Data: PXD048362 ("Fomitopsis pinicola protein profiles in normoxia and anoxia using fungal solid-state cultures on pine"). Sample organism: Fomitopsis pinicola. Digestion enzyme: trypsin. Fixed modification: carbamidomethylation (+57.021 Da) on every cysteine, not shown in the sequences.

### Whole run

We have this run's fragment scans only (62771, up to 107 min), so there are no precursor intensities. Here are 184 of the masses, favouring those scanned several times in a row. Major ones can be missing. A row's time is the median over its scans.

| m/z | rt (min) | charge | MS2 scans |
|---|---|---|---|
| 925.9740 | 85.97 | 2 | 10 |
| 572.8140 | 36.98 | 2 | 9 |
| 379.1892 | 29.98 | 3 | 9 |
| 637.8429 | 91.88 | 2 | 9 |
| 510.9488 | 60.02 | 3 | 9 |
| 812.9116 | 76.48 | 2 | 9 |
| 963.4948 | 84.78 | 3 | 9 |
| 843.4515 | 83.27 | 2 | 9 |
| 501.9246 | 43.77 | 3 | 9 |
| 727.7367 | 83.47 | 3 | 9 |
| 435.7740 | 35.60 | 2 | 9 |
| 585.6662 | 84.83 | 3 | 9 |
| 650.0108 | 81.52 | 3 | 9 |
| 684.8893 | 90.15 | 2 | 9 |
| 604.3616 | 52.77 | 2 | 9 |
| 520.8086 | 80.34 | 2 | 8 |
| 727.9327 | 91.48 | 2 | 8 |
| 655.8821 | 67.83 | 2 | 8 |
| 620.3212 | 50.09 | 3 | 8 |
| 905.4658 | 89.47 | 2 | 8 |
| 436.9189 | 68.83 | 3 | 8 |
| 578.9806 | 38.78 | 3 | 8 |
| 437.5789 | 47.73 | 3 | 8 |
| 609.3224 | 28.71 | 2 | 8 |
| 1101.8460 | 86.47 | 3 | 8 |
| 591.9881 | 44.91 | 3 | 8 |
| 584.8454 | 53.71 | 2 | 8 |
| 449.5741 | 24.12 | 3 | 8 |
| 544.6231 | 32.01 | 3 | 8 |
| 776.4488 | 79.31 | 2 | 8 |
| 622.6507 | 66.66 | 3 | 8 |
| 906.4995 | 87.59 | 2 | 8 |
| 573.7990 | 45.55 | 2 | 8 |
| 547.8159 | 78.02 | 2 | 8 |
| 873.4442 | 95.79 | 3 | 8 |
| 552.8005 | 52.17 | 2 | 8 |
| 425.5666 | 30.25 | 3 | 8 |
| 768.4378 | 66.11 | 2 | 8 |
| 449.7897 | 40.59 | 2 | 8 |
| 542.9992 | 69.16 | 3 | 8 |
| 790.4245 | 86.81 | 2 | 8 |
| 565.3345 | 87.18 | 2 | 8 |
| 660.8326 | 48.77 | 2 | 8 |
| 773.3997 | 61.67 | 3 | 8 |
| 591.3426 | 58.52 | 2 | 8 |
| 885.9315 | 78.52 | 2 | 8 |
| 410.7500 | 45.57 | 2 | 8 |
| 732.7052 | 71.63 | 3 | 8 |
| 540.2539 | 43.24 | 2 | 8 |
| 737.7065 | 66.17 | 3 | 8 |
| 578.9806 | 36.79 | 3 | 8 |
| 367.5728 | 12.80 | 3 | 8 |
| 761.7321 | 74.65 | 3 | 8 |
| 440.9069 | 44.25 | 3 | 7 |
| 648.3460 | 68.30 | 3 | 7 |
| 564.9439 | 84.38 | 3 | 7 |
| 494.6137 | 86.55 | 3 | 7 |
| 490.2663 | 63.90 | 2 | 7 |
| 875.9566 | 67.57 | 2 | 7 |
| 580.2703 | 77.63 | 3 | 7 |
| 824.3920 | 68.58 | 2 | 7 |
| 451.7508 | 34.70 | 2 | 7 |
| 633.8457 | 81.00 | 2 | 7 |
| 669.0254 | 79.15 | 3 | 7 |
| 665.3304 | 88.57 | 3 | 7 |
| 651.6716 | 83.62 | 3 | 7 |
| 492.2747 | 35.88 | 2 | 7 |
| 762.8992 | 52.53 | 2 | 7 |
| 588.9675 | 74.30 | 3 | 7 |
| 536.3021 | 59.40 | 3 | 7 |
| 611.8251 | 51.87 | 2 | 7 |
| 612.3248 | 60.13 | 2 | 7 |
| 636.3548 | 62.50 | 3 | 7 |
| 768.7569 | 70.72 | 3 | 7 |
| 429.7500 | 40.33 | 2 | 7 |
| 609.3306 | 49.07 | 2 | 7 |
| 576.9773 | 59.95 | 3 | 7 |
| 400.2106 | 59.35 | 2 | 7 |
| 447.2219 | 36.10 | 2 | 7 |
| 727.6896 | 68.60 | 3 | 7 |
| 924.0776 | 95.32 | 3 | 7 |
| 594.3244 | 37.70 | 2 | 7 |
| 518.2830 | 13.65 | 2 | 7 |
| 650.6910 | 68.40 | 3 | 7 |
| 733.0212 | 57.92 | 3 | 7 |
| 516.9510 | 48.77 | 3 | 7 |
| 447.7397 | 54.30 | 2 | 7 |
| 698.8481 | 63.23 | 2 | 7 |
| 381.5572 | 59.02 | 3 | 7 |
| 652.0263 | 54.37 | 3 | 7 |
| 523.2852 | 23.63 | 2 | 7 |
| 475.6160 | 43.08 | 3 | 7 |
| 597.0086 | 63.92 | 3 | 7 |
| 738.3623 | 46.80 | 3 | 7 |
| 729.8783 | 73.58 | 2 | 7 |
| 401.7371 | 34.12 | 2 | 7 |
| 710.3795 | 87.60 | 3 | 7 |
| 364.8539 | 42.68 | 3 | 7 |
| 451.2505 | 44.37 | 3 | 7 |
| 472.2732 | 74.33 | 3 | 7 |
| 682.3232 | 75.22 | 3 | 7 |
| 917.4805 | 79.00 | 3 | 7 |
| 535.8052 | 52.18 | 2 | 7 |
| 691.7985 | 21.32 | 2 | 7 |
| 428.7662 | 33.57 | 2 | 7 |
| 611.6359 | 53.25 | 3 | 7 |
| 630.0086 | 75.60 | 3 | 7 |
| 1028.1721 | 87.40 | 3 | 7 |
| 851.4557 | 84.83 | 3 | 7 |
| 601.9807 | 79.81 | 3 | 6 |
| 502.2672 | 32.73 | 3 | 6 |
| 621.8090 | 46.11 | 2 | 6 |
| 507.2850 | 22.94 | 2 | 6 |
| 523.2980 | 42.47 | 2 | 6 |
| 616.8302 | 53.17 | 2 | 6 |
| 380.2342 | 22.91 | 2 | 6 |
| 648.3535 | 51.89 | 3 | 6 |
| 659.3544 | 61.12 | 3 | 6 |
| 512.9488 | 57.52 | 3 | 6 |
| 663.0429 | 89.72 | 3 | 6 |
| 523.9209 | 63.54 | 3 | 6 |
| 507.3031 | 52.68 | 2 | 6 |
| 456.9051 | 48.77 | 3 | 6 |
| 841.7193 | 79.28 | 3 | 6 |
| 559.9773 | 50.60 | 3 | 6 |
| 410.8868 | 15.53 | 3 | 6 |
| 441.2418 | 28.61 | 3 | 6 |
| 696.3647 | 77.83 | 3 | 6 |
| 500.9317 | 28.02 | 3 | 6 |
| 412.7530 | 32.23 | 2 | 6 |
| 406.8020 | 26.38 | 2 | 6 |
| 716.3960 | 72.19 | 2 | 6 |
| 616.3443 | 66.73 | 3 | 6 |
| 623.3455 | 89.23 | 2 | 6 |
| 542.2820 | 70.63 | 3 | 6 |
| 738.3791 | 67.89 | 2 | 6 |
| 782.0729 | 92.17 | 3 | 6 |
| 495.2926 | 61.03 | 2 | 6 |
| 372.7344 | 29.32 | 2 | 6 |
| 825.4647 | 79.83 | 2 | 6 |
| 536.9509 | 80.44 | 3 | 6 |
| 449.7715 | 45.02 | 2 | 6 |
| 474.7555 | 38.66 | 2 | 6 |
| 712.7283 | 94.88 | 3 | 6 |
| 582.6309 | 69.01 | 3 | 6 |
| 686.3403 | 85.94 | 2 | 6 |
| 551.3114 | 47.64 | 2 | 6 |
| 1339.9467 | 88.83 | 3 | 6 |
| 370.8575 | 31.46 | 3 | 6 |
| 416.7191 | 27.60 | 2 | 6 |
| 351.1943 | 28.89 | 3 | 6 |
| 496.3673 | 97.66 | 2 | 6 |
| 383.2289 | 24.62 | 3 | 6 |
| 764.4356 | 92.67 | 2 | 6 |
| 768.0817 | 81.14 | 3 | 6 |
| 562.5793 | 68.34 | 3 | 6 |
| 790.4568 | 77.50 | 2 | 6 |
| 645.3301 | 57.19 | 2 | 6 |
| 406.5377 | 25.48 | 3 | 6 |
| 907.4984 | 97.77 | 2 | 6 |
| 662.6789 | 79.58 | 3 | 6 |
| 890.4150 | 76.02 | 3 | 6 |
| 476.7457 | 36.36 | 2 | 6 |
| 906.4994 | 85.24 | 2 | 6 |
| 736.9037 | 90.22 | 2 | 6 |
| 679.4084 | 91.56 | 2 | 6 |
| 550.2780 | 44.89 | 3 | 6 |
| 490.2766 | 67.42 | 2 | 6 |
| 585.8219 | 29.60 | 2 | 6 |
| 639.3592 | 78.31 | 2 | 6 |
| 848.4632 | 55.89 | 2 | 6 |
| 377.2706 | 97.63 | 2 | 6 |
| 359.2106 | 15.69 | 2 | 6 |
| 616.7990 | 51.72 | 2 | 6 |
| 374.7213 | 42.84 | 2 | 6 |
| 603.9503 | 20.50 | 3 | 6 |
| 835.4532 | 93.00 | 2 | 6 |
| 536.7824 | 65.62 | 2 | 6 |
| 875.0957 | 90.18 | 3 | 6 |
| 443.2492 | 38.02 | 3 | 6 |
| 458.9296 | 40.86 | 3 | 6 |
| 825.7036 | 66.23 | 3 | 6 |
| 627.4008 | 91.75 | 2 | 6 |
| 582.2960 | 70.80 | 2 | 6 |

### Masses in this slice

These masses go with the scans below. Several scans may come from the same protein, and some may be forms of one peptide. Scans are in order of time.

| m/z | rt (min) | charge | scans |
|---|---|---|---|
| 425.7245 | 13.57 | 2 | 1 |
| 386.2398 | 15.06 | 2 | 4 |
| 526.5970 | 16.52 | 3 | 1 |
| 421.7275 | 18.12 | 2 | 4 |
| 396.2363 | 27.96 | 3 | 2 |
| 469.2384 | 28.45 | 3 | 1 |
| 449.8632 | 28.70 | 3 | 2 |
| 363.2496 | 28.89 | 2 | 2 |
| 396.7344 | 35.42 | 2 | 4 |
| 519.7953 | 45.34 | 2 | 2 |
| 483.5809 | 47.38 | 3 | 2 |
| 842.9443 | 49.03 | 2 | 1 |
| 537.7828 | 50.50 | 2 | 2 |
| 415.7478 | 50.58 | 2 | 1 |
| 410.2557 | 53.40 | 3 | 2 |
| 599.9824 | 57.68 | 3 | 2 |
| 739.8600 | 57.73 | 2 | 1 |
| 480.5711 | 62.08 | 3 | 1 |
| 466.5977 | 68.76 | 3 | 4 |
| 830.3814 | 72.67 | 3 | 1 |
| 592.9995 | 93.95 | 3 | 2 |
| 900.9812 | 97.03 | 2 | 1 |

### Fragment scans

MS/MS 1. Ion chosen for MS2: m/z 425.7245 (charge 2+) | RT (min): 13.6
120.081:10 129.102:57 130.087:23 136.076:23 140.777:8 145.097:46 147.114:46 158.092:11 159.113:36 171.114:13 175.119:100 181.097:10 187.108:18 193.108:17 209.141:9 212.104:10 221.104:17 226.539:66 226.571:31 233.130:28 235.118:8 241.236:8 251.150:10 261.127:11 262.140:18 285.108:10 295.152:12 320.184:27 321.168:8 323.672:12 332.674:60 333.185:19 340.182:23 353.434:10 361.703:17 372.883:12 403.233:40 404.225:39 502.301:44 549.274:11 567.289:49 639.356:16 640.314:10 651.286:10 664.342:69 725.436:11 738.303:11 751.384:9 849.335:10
Best hit: VSPYTQR, high, 85%
Protein: Protein kinase domain-containing protein (FOMPIDRAFT_1163434, S8FFC8, Fomitopsis schrenkii)
Fragment annotation:
ion	m/z
y1+ +R	175.119
y3+ +TQ	404.225
y4+ +Y	567.289
y5+ +P	664.342
y5++	332.674
b2+ +VS	187.108
y1-NH3+	158.092
y4-H2O+	549.274
y5-H2O++	323.672
a2+	159.113
imm. Y	136.076

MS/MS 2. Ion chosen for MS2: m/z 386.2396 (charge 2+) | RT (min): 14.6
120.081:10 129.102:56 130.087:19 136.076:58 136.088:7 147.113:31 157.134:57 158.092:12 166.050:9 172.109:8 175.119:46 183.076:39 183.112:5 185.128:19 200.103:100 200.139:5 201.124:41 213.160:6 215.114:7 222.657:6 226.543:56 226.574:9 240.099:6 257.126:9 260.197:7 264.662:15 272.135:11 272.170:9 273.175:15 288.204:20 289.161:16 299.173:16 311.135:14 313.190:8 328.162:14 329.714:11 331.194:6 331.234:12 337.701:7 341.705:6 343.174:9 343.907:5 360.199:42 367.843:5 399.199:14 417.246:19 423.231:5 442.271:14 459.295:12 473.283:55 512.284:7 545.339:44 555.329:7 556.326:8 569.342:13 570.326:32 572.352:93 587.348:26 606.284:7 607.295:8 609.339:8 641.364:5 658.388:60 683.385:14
Best hit: LAQQALK, very high, 99%
Protein: Coatomer subunit alpha (FOMPIDRAFT_102011, S8DVA8, Fomitopsis schrenkii)
Fragment annotation:
ion	m/z
y1+ +K	147.113
y2+ +L	260.197
y3+ +A	331.234
y4+ +Q	459.295
y5+ +Q	587.348
y6+ +A	658.388
b2+ +LA	185.128
b3+ +Q	313.190
b5+ +QA	512.284
y1-H2O+	129.102
y1-NH3+	130.087
y4-NH3+	442.271
y5-NH3+	570.326
y6-NH3+	641.364
b4-H2O+	423.231
a2+	157.134
internal-AQQ	328.162
internal-AQQA	399.199

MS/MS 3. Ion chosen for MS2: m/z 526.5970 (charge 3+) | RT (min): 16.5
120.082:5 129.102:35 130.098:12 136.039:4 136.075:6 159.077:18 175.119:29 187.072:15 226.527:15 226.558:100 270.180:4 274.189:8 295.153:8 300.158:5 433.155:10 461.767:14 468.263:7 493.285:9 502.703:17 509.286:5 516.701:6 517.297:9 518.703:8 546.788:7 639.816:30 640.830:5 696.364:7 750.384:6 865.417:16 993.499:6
Best hit: DAIGEVKDSSTDGKR, very high, 99%
Protein: Coatomer subunit alpha (FOMPIDRAFT_102011, S8DVA8, Fomitopsis schrenkii)
Fragment annotation:
ion	m/z
y1+ +R	175.119
y7+	750.384
y8+ +D	865.417
y9+ +K	993.499
y10++ +V	546.788
y12++ +GE	639.816
y13++ +I	696.364
b2+ +DA	187.072
b3+ +I	300.158
a2+	159.077

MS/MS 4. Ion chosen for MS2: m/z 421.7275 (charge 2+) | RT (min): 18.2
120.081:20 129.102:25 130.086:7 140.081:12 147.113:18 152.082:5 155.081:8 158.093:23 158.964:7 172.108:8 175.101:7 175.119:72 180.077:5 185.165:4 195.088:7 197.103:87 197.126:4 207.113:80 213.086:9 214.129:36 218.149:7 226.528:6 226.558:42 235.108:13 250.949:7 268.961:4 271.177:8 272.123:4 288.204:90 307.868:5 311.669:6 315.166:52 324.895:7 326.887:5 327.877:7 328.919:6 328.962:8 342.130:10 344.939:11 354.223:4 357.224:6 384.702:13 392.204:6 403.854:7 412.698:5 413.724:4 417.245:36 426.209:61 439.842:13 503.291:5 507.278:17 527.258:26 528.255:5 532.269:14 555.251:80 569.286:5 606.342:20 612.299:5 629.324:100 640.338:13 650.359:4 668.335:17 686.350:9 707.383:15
Best hit: GRPDEIR, low, 60%
Fragment annotation:
ion	m/z
y1+ +R	175.119
y2+ +I	288.204
y3+ +E	417.245
y4+ +D	532.269
y5+ +P	629.324
y5++	315.166
b2+ +GR	214.129
b4+ +PD	426.209
b5+ +E	555.251
b6+ +I	668.335
y1-NH3+	158.093
y2-NH3+	271.177
y5-NH3+	612.299
y6-NH3++	384.702
b2-NH3+	197.103
a5+	527.258
a6+	640.338
internal-PD	213.086
internal-PDE	342.130

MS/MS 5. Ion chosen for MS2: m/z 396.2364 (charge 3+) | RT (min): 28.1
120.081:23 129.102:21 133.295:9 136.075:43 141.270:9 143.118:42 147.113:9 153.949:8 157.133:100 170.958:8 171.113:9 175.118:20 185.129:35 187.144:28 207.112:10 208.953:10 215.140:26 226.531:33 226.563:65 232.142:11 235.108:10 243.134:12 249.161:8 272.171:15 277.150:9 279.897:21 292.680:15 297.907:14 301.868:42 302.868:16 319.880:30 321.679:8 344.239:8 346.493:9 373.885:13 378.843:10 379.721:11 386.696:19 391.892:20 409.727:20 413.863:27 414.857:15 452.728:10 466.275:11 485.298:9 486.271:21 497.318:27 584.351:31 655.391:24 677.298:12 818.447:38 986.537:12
Best hit: ALALYASPKPR, very high, 99%
Protein: Uncharacterized protein (FOMPIDRAFT_63286, S8EGC0, Fomitopsis schrenkii)
Fragment annotation:
ion	m/z
y1+ +R	175.118
y2+ +P	272.171
y4+ +PK	497.318
y4++	249.161
y5+ +S	584.351
y5++	292.680
y6+ +A	655.391
y7+ +Y	818.447
y7++	409.727
y8++ +L	466.275
b2+ +AL	185.129
a2+	157.133
imm. Y	136.075

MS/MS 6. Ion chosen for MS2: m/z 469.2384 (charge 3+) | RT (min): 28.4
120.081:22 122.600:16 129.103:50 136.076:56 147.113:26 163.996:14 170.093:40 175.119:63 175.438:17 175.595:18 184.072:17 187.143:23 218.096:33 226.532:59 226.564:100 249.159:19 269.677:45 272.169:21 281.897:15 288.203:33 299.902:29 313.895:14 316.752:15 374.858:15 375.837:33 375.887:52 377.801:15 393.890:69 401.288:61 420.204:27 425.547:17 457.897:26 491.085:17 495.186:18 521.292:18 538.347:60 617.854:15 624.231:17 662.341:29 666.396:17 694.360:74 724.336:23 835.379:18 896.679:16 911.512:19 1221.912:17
Best hit: NNHEEMLHIIR, very high, 99%
Protein: Coatomer subunit alpha (FOMPIDRAFT_102011, S8DVA8, Fomitopsis schrenkii)
Fragment annotation:
ion	m/z
y1+ +R	175.119
y2+ +I	288.203
y3+ +I	401.288
y4+ +H	538.347
y4++	269.677
y7+ +EML	911.512
b5+	624.231

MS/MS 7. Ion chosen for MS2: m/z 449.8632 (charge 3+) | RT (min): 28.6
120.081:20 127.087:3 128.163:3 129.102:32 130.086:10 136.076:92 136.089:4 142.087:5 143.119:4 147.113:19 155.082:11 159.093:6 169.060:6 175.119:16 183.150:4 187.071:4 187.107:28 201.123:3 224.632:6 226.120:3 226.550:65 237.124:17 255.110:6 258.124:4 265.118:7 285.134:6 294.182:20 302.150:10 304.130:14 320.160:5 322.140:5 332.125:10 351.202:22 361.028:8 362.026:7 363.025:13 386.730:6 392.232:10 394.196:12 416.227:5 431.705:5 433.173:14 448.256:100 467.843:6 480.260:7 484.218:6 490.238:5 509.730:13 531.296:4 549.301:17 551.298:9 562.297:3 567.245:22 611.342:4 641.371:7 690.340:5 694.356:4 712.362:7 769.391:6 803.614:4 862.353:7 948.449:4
Best hit: DVDRPDCWER, high, 90%
Protein: Coatomer subunit alpha (FOMPIDRAFT_102011, S8DVA8, Fomitopsis schrenkii)
Fragment annotation:
ion	m/z
y1+ +R	175.119
y3+ +WE	490.238
y6+ +PDC	862.353
y7++ +R	509.730
y8++ +D	567.245
a2+	187.107
imm. W	159.093

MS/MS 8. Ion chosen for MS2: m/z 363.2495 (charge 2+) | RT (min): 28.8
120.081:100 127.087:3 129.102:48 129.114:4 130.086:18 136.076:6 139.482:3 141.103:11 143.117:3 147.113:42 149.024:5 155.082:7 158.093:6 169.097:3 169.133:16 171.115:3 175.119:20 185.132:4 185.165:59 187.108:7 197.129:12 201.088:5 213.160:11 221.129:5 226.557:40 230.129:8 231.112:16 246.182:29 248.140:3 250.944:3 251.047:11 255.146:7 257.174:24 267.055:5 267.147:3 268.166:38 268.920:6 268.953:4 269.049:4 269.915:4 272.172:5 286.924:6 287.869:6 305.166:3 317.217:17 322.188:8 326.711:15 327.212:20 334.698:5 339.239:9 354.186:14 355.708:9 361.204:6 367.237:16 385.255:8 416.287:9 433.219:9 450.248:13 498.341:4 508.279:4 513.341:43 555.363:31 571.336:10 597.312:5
Best hit: VLPVAVK, moderate, 80%
Protein: Coatomer subunit alpha (FOMPIDRAFT_102011, S8DVA8, Fomitopsis schrenkii), if the peptide is right
Fragment annotation:
ion	m/z
y1+ +K	147.113
y2+ +V	246.182
y3+ +A	317.217
y4+ +V	416.287
y5+ +P	513.341
y5++	257.174
b2+ +VL	213.160
y1-H2O+	129.102
y1-NH3+	130.086
a2+	185.165
internal-PVA	268.166
internal-PVAV	367.237

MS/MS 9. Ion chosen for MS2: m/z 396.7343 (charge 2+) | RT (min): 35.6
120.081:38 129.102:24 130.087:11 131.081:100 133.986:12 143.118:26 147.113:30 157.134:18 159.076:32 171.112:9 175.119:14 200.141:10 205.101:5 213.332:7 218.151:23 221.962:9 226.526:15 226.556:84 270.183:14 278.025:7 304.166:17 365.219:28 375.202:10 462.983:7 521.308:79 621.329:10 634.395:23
Best hit: SAIGVFAK, very high, 99%
Protein: Coatomer subunit alpha (FOMPIDRAFT_102011, S8DVA8, Fomitopsis schrenkii)
Fragment annotation:
ion	m/z
y1+ +K	147.113
y2+ +A	218.151
y3+ +F	365.219
y5+ +GV	521.308
y6+ +I	634.395
b2+ +SA	159.076
y1-H2O+	129.102
y1-NH3+	130.087
y2-H2O+	200.141
a2+	131.081
internal-IG-CO	143.118
internal-IG	171.112
internal-IGV	270.183
internal-GVF	304.166
internal-GVFA	375.202
imm. F	120.081

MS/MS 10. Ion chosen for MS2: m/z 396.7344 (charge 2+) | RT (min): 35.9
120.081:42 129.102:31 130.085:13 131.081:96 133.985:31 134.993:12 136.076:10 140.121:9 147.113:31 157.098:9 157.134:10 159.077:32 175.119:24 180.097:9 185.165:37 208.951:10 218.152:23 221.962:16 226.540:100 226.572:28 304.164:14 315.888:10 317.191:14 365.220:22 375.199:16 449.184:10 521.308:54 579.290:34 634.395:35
The same precursor as scan 9 and at about the same time. Shared peaks include scan 9's b2+, y1+, y2+, y3+, y5+ and y6+.
Best hit: SAIGVFAK, very high, 99%
Protein: Coatomer subunit alpha (FOMPIDRAFT_102011, S8DVA8, Fomitopsis schrenkii)
Fragment annotation:
ion	m/z
y1+ +K	147.113
y2+ +A	218.152
y3+ +F	365.220
y5+ +GV	521.308
y6+ +I	634.395
b2+ +SA	159.077
y1-H2O+	129.102
y1-NH3+	130.085
a2+	131.081
internal-GV	157.098
internal-GVF	304.164
imm. F	120.081

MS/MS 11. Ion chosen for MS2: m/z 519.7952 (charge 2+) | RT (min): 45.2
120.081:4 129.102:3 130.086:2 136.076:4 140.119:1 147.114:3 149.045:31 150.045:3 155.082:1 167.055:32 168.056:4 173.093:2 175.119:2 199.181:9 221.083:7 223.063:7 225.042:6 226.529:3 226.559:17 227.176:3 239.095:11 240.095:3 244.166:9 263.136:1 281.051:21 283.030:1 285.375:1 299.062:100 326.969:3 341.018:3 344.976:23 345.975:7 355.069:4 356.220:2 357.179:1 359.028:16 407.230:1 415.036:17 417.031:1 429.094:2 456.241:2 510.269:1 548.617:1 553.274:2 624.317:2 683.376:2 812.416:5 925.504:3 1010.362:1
Best hit: LLELNPDPK, high, 90%
Protein: Coatomer subunit alpha (FOMPIDRAFT_102011, S8DVA8, Fomitopsis schrenkii)
Fragment annotation:
ion	m/z
y1+ +K	147.114
y2+ +P	244.166
y4+ +PD	456.241
y6+ +LN	683.376
y7+ +E	812.416
y8+ +L	925.504
b2+ +LL	227.176
b3+ +E	356.220
y1-H2O+	129.102
y1-NH3+	130.086
a2+	199.181

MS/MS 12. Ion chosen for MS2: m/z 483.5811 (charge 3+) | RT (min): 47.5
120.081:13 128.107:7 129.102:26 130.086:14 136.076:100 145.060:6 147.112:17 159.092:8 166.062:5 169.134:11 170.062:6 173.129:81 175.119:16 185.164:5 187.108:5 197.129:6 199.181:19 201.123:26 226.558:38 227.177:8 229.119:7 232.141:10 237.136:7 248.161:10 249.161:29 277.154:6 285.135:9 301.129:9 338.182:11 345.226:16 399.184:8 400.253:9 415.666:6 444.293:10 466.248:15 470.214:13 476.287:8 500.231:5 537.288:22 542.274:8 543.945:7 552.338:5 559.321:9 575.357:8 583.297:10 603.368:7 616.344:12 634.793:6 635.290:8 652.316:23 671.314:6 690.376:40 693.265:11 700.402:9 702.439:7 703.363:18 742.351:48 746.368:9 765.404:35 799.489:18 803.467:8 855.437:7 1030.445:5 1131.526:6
Best hit: FHNALYSGDVLGR, very high, 99%
Protein: Coatomer subunit alpha (FOMPIDRAFT_102011, S8DVA8, Fomitopsis schrenkii)
Fragment annotation:
ion	m/z
y1+ +R	175.119
y2+ +G	232.141
y3+ +L	345.226
y4+ +V	444.293
y5+ +D	559.321
y6+ +G	616.344
y7+ +S	703.363
b2+ +FH	285.135
b3+ +N	399.184
b4+ +A	470.214
b5+ +L	583.297
b6+ +Y	746.368
imm. F	120.081
imm. Y	136.076

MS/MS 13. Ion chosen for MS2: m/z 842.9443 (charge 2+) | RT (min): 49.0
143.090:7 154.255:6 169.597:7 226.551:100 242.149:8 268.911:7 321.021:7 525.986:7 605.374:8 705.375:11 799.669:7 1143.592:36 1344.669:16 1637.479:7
Best hit: QLVSNPNNIVVATCR, high, 90%
Protein: NAD-binding protein (FOMPIDRAFT_92899, S8F2Y1, Fomitopsis schrenkii)
Fragment annotation:
ion	m/z
y6+	705.375
y10+	1143.592
y12+ +SN	1344.669
b2+ +QL	242.149

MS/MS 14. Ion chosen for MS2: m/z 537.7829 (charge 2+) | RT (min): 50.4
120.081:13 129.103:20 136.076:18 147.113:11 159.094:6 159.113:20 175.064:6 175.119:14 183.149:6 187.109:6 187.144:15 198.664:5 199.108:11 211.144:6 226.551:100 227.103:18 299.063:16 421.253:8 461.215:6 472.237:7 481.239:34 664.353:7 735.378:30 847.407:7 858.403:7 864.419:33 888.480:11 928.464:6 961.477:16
Best hit: LPEAQDVFR, very high, 99%
Protein: Coatomer subunit alpha (FOMPIDRAFT_102011, S8DVA8, Fomitopsis schrenkii)
Fragment annotation:
ion	m/z
y1+ +R	175.119
y3+ +VF	421.253
y5+ +QD	664.353
y6+ +A	735.378
y7+ +E	864.419
y8+ +P	961.477
y8++	481.239
b2+ +LP	211.144
y7-NH3+	847.407
y8-H2O++	472.237
a2+	183.149
imm. F	120.081

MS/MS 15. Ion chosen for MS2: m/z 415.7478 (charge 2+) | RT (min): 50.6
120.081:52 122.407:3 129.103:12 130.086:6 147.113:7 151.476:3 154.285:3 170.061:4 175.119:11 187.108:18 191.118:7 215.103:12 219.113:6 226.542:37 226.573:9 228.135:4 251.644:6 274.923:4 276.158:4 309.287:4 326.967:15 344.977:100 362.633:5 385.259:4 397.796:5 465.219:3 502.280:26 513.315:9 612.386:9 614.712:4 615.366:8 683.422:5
Best hit: FAVQLPR, very high, 99%
Protein: DnaJ homolog 1, mitochondrial (DAEQUDRAFT_720066, A0A165UGN6, Daedalea quercina)
Fragment annotation:
ion	m/z
y1+ +R	175.119
y3+ +LP	385.259
y4+ +Q	513.315
y5+ +V	612.386
y6+ +A	683.422
b2+ +FA	219.113
a2+	191.118
imm. F	120.081

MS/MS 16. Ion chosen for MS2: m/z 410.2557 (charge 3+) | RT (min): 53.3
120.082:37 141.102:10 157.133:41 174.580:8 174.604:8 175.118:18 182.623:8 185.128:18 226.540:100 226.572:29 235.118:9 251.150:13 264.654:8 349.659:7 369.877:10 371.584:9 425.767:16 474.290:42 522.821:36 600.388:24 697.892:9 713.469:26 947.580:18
Best hit: LAPPHLQIALR, very high, 99%
Protein: Coatomer subunit alpha (FOMPIDRAFT_102011, S8DVA8, Fomitopsis schrenkii)
Fragment annotation:
ion	m/z
y1+ +R	175.118
y5+	600.388
y6+ +L	713.469
y7++ +H	425.767
y8+ +P	947.580
y8++	474.290
y9++ +P	522.821
b2+ +LA	185.128
a2+	157.133
internal-PH	235.118
internal-HL	251.150

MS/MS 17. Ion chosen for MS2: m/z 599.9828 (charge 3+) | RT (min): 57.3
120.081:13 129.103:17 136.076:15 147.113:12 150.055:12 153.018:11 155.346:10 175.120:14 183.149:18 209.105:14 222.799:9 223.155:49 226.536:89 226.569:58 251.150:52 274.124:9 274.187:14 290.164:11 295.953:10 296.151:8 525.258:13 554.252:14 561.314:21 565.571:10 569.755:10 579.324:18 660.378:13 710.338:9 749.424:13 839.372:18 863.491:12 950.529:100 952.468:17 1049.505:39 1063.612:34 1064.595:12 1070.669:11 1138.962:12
Best hit: HALVASVAPLEFCQGAK, high, 90%
Protein: Uncharacterized protein (FOMPIDRAFT_63286, S8EGC0, Fomitopsis schrenkii)
Fragment annotation:
ion	m/z
y1+ +K	147.113
y6+	710.338
y7+ +E	839.372
y8+ +L	952.468
y9+ +P	1049.505
y9++	525.258
b2+ +HA	209.105
b6+	579.324
b6++	290.164
b8+ +VA	749.424
y1-H2O+	129.103
b6-H2O+	561.314
b7-H2O+	660.378
imm. F	120.081

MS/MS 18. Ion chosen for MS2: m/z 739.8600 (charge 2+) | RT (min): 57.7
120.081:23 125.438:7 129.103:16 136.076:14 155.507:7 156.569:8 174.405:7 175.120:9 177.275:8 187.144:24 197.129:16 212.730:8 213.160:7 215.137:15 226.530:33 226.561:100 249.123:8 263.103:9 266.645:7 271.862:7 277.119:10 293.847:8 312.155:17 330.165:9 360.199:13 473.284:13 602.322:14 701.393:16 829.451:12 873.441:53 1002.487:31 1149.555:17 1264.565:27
Best hit: LTDFEGDVELGQR, very high, 99%
Protein: Activator of Hsp90 ATPase AHSA1-like N-terminal domain-containing protein (DAEQUDRAFT_690283, A0A165QS61, Daedalea quercina)
Fragment annotation:
ion	m/z
y1+ +R	175.120
y3+ +GQ	360.199
y4+ +L	473.284
y5+ +E	602.322
y6+ +V	701.393
y8+ +GD	873.441
y9+ +E	1002.487
y10+ +F	1149.555
y11+ +D	1264.565
b2+ +LT	215.137
b3+ +D	330.165
b2-H2O+	197.129
b3-H2O+	312.155
a2+	187.144
internal-FE-CO	249.123
internal-DF	263.103
internal-FE	277.119
imm. F	120.081

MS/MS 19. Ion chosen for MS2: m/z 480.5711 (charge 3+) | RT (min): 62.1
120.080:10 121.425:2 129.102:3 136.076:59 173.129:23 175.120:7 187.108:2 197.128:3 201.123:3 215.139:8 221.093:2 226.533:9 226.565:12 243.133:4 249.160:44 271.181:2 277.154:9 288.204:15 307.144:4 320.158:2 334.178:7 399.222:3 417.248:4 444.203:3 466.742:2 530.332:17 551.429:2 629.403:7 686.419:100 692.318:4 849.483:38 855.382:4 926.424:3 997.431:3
Best hit: SLELAAYFTHCK, very high, 99%
Protein: Coatomer subunit alpha (FOMPIDRAFT_102011, S8DVA8, Fomitopsis schrenkii)
Fragment annotation:
ion	m/z
y2+ +CK	307.144
y3+ +H	444.203
y5+ +FT	692.318
y6+ +Y	855.382
y7+ +A	926.424
b2+ +SL	201.123
y1-H2O+	129.102
a2+	173.129
imm. F	120.080
imm. Y	136.076

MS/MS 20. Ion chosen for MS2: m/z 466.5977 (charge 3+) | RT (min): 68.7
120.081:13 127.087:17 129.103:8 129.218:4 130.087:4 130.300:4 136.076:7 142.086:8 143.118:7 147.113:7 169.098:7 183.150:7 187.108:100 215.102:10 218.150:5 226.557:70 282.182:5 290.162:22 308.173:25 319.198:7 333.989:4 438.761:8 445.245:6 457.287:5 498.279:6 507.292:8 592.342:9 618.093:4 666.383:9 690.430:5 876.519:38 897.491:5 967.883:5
Best hit: DVGLHPLAYLTAK, very high, 99%
Protein: Coatomer subunit alpha (FOMPIDRAFT_102011, S8DVA8, Fomitopsis schrenkii)
Fragment annotation:
ion	m/z
y1+ +K	147.113
y2+ +A	218.150
y3+ +T	319.198
y6+ +AYL	666.383
y8+ +PL	876.519
y8++	438.761
y9++ +H	507.292
y11++ +GL	592.342
b2+ +DV	215.102
y1-H2O+	129.103
y1-NH3+	130.087
a2+	187.108
internal-PLA	282.182
internal-GLH	308.173
internal-PLAY	445.245
imm. Y	136.076

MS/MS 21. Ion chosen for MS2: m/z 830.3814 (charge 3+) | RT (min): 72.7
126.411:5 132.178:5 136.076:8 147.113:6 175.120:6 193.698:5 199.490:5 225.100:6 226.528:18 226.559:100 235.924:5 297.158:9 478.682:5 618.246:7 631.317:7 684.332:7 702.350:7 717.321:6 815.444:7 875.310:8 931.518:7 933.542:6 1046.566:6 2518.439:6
Best hit: unassigned

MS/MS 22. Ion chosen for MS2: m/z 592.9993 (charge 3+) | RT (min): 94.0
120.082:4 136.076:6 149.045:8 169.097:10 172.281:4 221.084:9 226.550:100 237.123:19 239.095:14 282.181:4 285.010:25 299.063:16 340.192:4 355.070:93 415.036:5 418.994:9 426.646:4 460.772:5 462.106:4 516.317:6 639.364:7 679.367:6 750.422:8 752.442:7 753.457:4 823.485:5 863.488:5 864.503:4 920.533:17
Best hit: TSNLLGQSIIAYLQQK, high, 90%
Protein: Coatomer subunit alpha (FOMPIDRAFT_102011, S8DVA8, Fomitopsis schrenkii)
Fragment annotation:
ion	m/z
y4+	516.317
y5+ +Y	679.367
y5++	340.192
y6+ +A	750.422
y7+ +I	863.488
imm. Y	136.076
Apparently also in the isolation window: TYPALFGLFR/2 at m/z 592.83, with y5+ 639.364, y6+ 752.442, y7+ 823.485, y8+ 920.533

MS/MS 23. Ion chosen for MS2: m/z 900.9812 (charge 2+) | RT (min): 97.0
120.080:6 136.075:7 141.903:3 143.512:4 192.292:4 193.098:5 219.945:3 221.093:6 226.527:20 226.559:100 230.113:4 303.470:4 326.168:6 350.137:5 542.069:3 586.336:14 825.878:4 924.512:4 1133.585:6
Best hit: TQPDLIAYVVDPGWVK, low, 60%
Protein: NAD-binding protein (FOMPIDRAFT_92899, S8F2Y1, Fomitopsis schrenkii), if the peptide is right
Fragment annotation:
ion	m/z
y5+	586.336
y10+	1133.585
b2+ +TQ	230.113
imm. Y	136.075

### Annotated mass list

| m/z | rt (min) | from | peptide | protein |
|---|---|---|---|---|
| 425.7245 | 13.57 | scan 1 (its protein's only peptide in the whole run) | VSPYTQR | Protein kinase domain-containing protein (S8FFC8) (rests on one peptide) |
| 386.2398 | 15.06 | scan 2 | LAQQALK | Coatomer subunit alpha (S8DVA8) |
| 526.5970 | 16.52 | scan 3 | DAIGEVKDSSTDGKR | Coatomer subunit alpha (S8DVA8) |
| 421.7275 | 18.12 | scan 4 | GRPDEIR (uncertain) | - |
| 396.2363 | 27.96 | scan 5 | ALALYASPKPR | Uncharacterized protein (S8EGC0) |
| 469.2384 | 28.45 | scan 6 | NNHEEMLHIIR | Coatomer subunit alpha (S8DVA8) |
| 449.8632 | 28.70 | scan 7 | DVDRPDCWER | Coatomer subunit alpha (S8DVA8) |
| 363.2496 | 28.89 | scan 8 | VLPVAVK (uncertain) | Coatomer subunit alpha (S8DVA8), if the peptide is right |
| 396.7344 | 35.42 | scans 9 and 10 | SAIGVFAK | Coatomer subunit alpha (S8DVA8) |
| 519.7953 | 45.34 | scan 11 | LLELNPDPK | Coatomer subunit alpha (S8DVA8) |
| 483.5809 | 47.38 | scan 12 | FHNALYSGDVLGR | Coatomer subunit alpha (S8DVA8) |
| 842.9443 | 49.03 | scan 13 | QLVSNPNNIVVATCR | NAD-binding protein (S8F2Y1) |
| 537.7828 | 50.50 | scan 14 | LPEAQDVFR | Coatomer subunit alpha (S8DVA8) |
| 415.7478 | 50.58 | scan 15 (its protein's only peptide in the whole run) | FAVQLPR | DnaJ homolog 1, mitochondrial (A0A165UGN6) (rests on one peptide) |
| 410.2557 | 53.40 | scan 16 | LAPPHLQIALR | Coatomer subunit alpha (S8DVA8) |
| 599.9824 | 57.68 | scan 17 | HALVASVAPLEFCQGAK | Uncharacterized protein (S8EGC0) |
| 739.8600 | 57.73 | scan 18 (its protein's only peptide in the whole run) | LTDFEGDVELGQR | Activator of Hsp90 ATPase AHSA1-like N-terminal domain-containing protein (A0A165QS61) (rests on one peptide) |
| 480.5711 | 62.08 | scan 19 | SLELAAYFTHCK | Coatomer subunit alpha (S8DVA8) |
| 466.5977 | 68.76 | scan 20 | DVGLHPLAYLTAK | Coatomer subunit alpha (S8DVA8) |
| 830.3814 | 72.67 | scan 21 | unknown | - |
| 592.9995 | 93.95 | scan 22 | TSNLLGQSIIAYLQQK | Coatomer subunit alpha (S8DVA8) |
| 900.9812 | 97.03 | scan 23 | TQPDLIAYVVDPGWVK (uncertain) | NAD-binding protein (S8F2Y1), if the peptide is right |

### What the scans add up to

- Scans 2, 3, 6, 7, 9, 10, 11, 12, 14, 16, 19, 20 and 22: 12 peptides of Coatomer subunit alpha (FOMPIDRAFT_102011, S8DVA8, Fomitopsis schrenkii). These scans cover residues 395-409, 605-631, 666-682, 732-744, 750-762, 1013-1021, 1075-1105 and 1119-1127 of its 1212 residues. Scan 8 may belong here too.
- Scans 5 and 17: 2 peptides of Uncharacterized protein (FOMPIDRAFT_63286, S8EGC0, Fomitopsis schrenkii). These scans cover residues 119-129 and 294-310 of its 337 residues.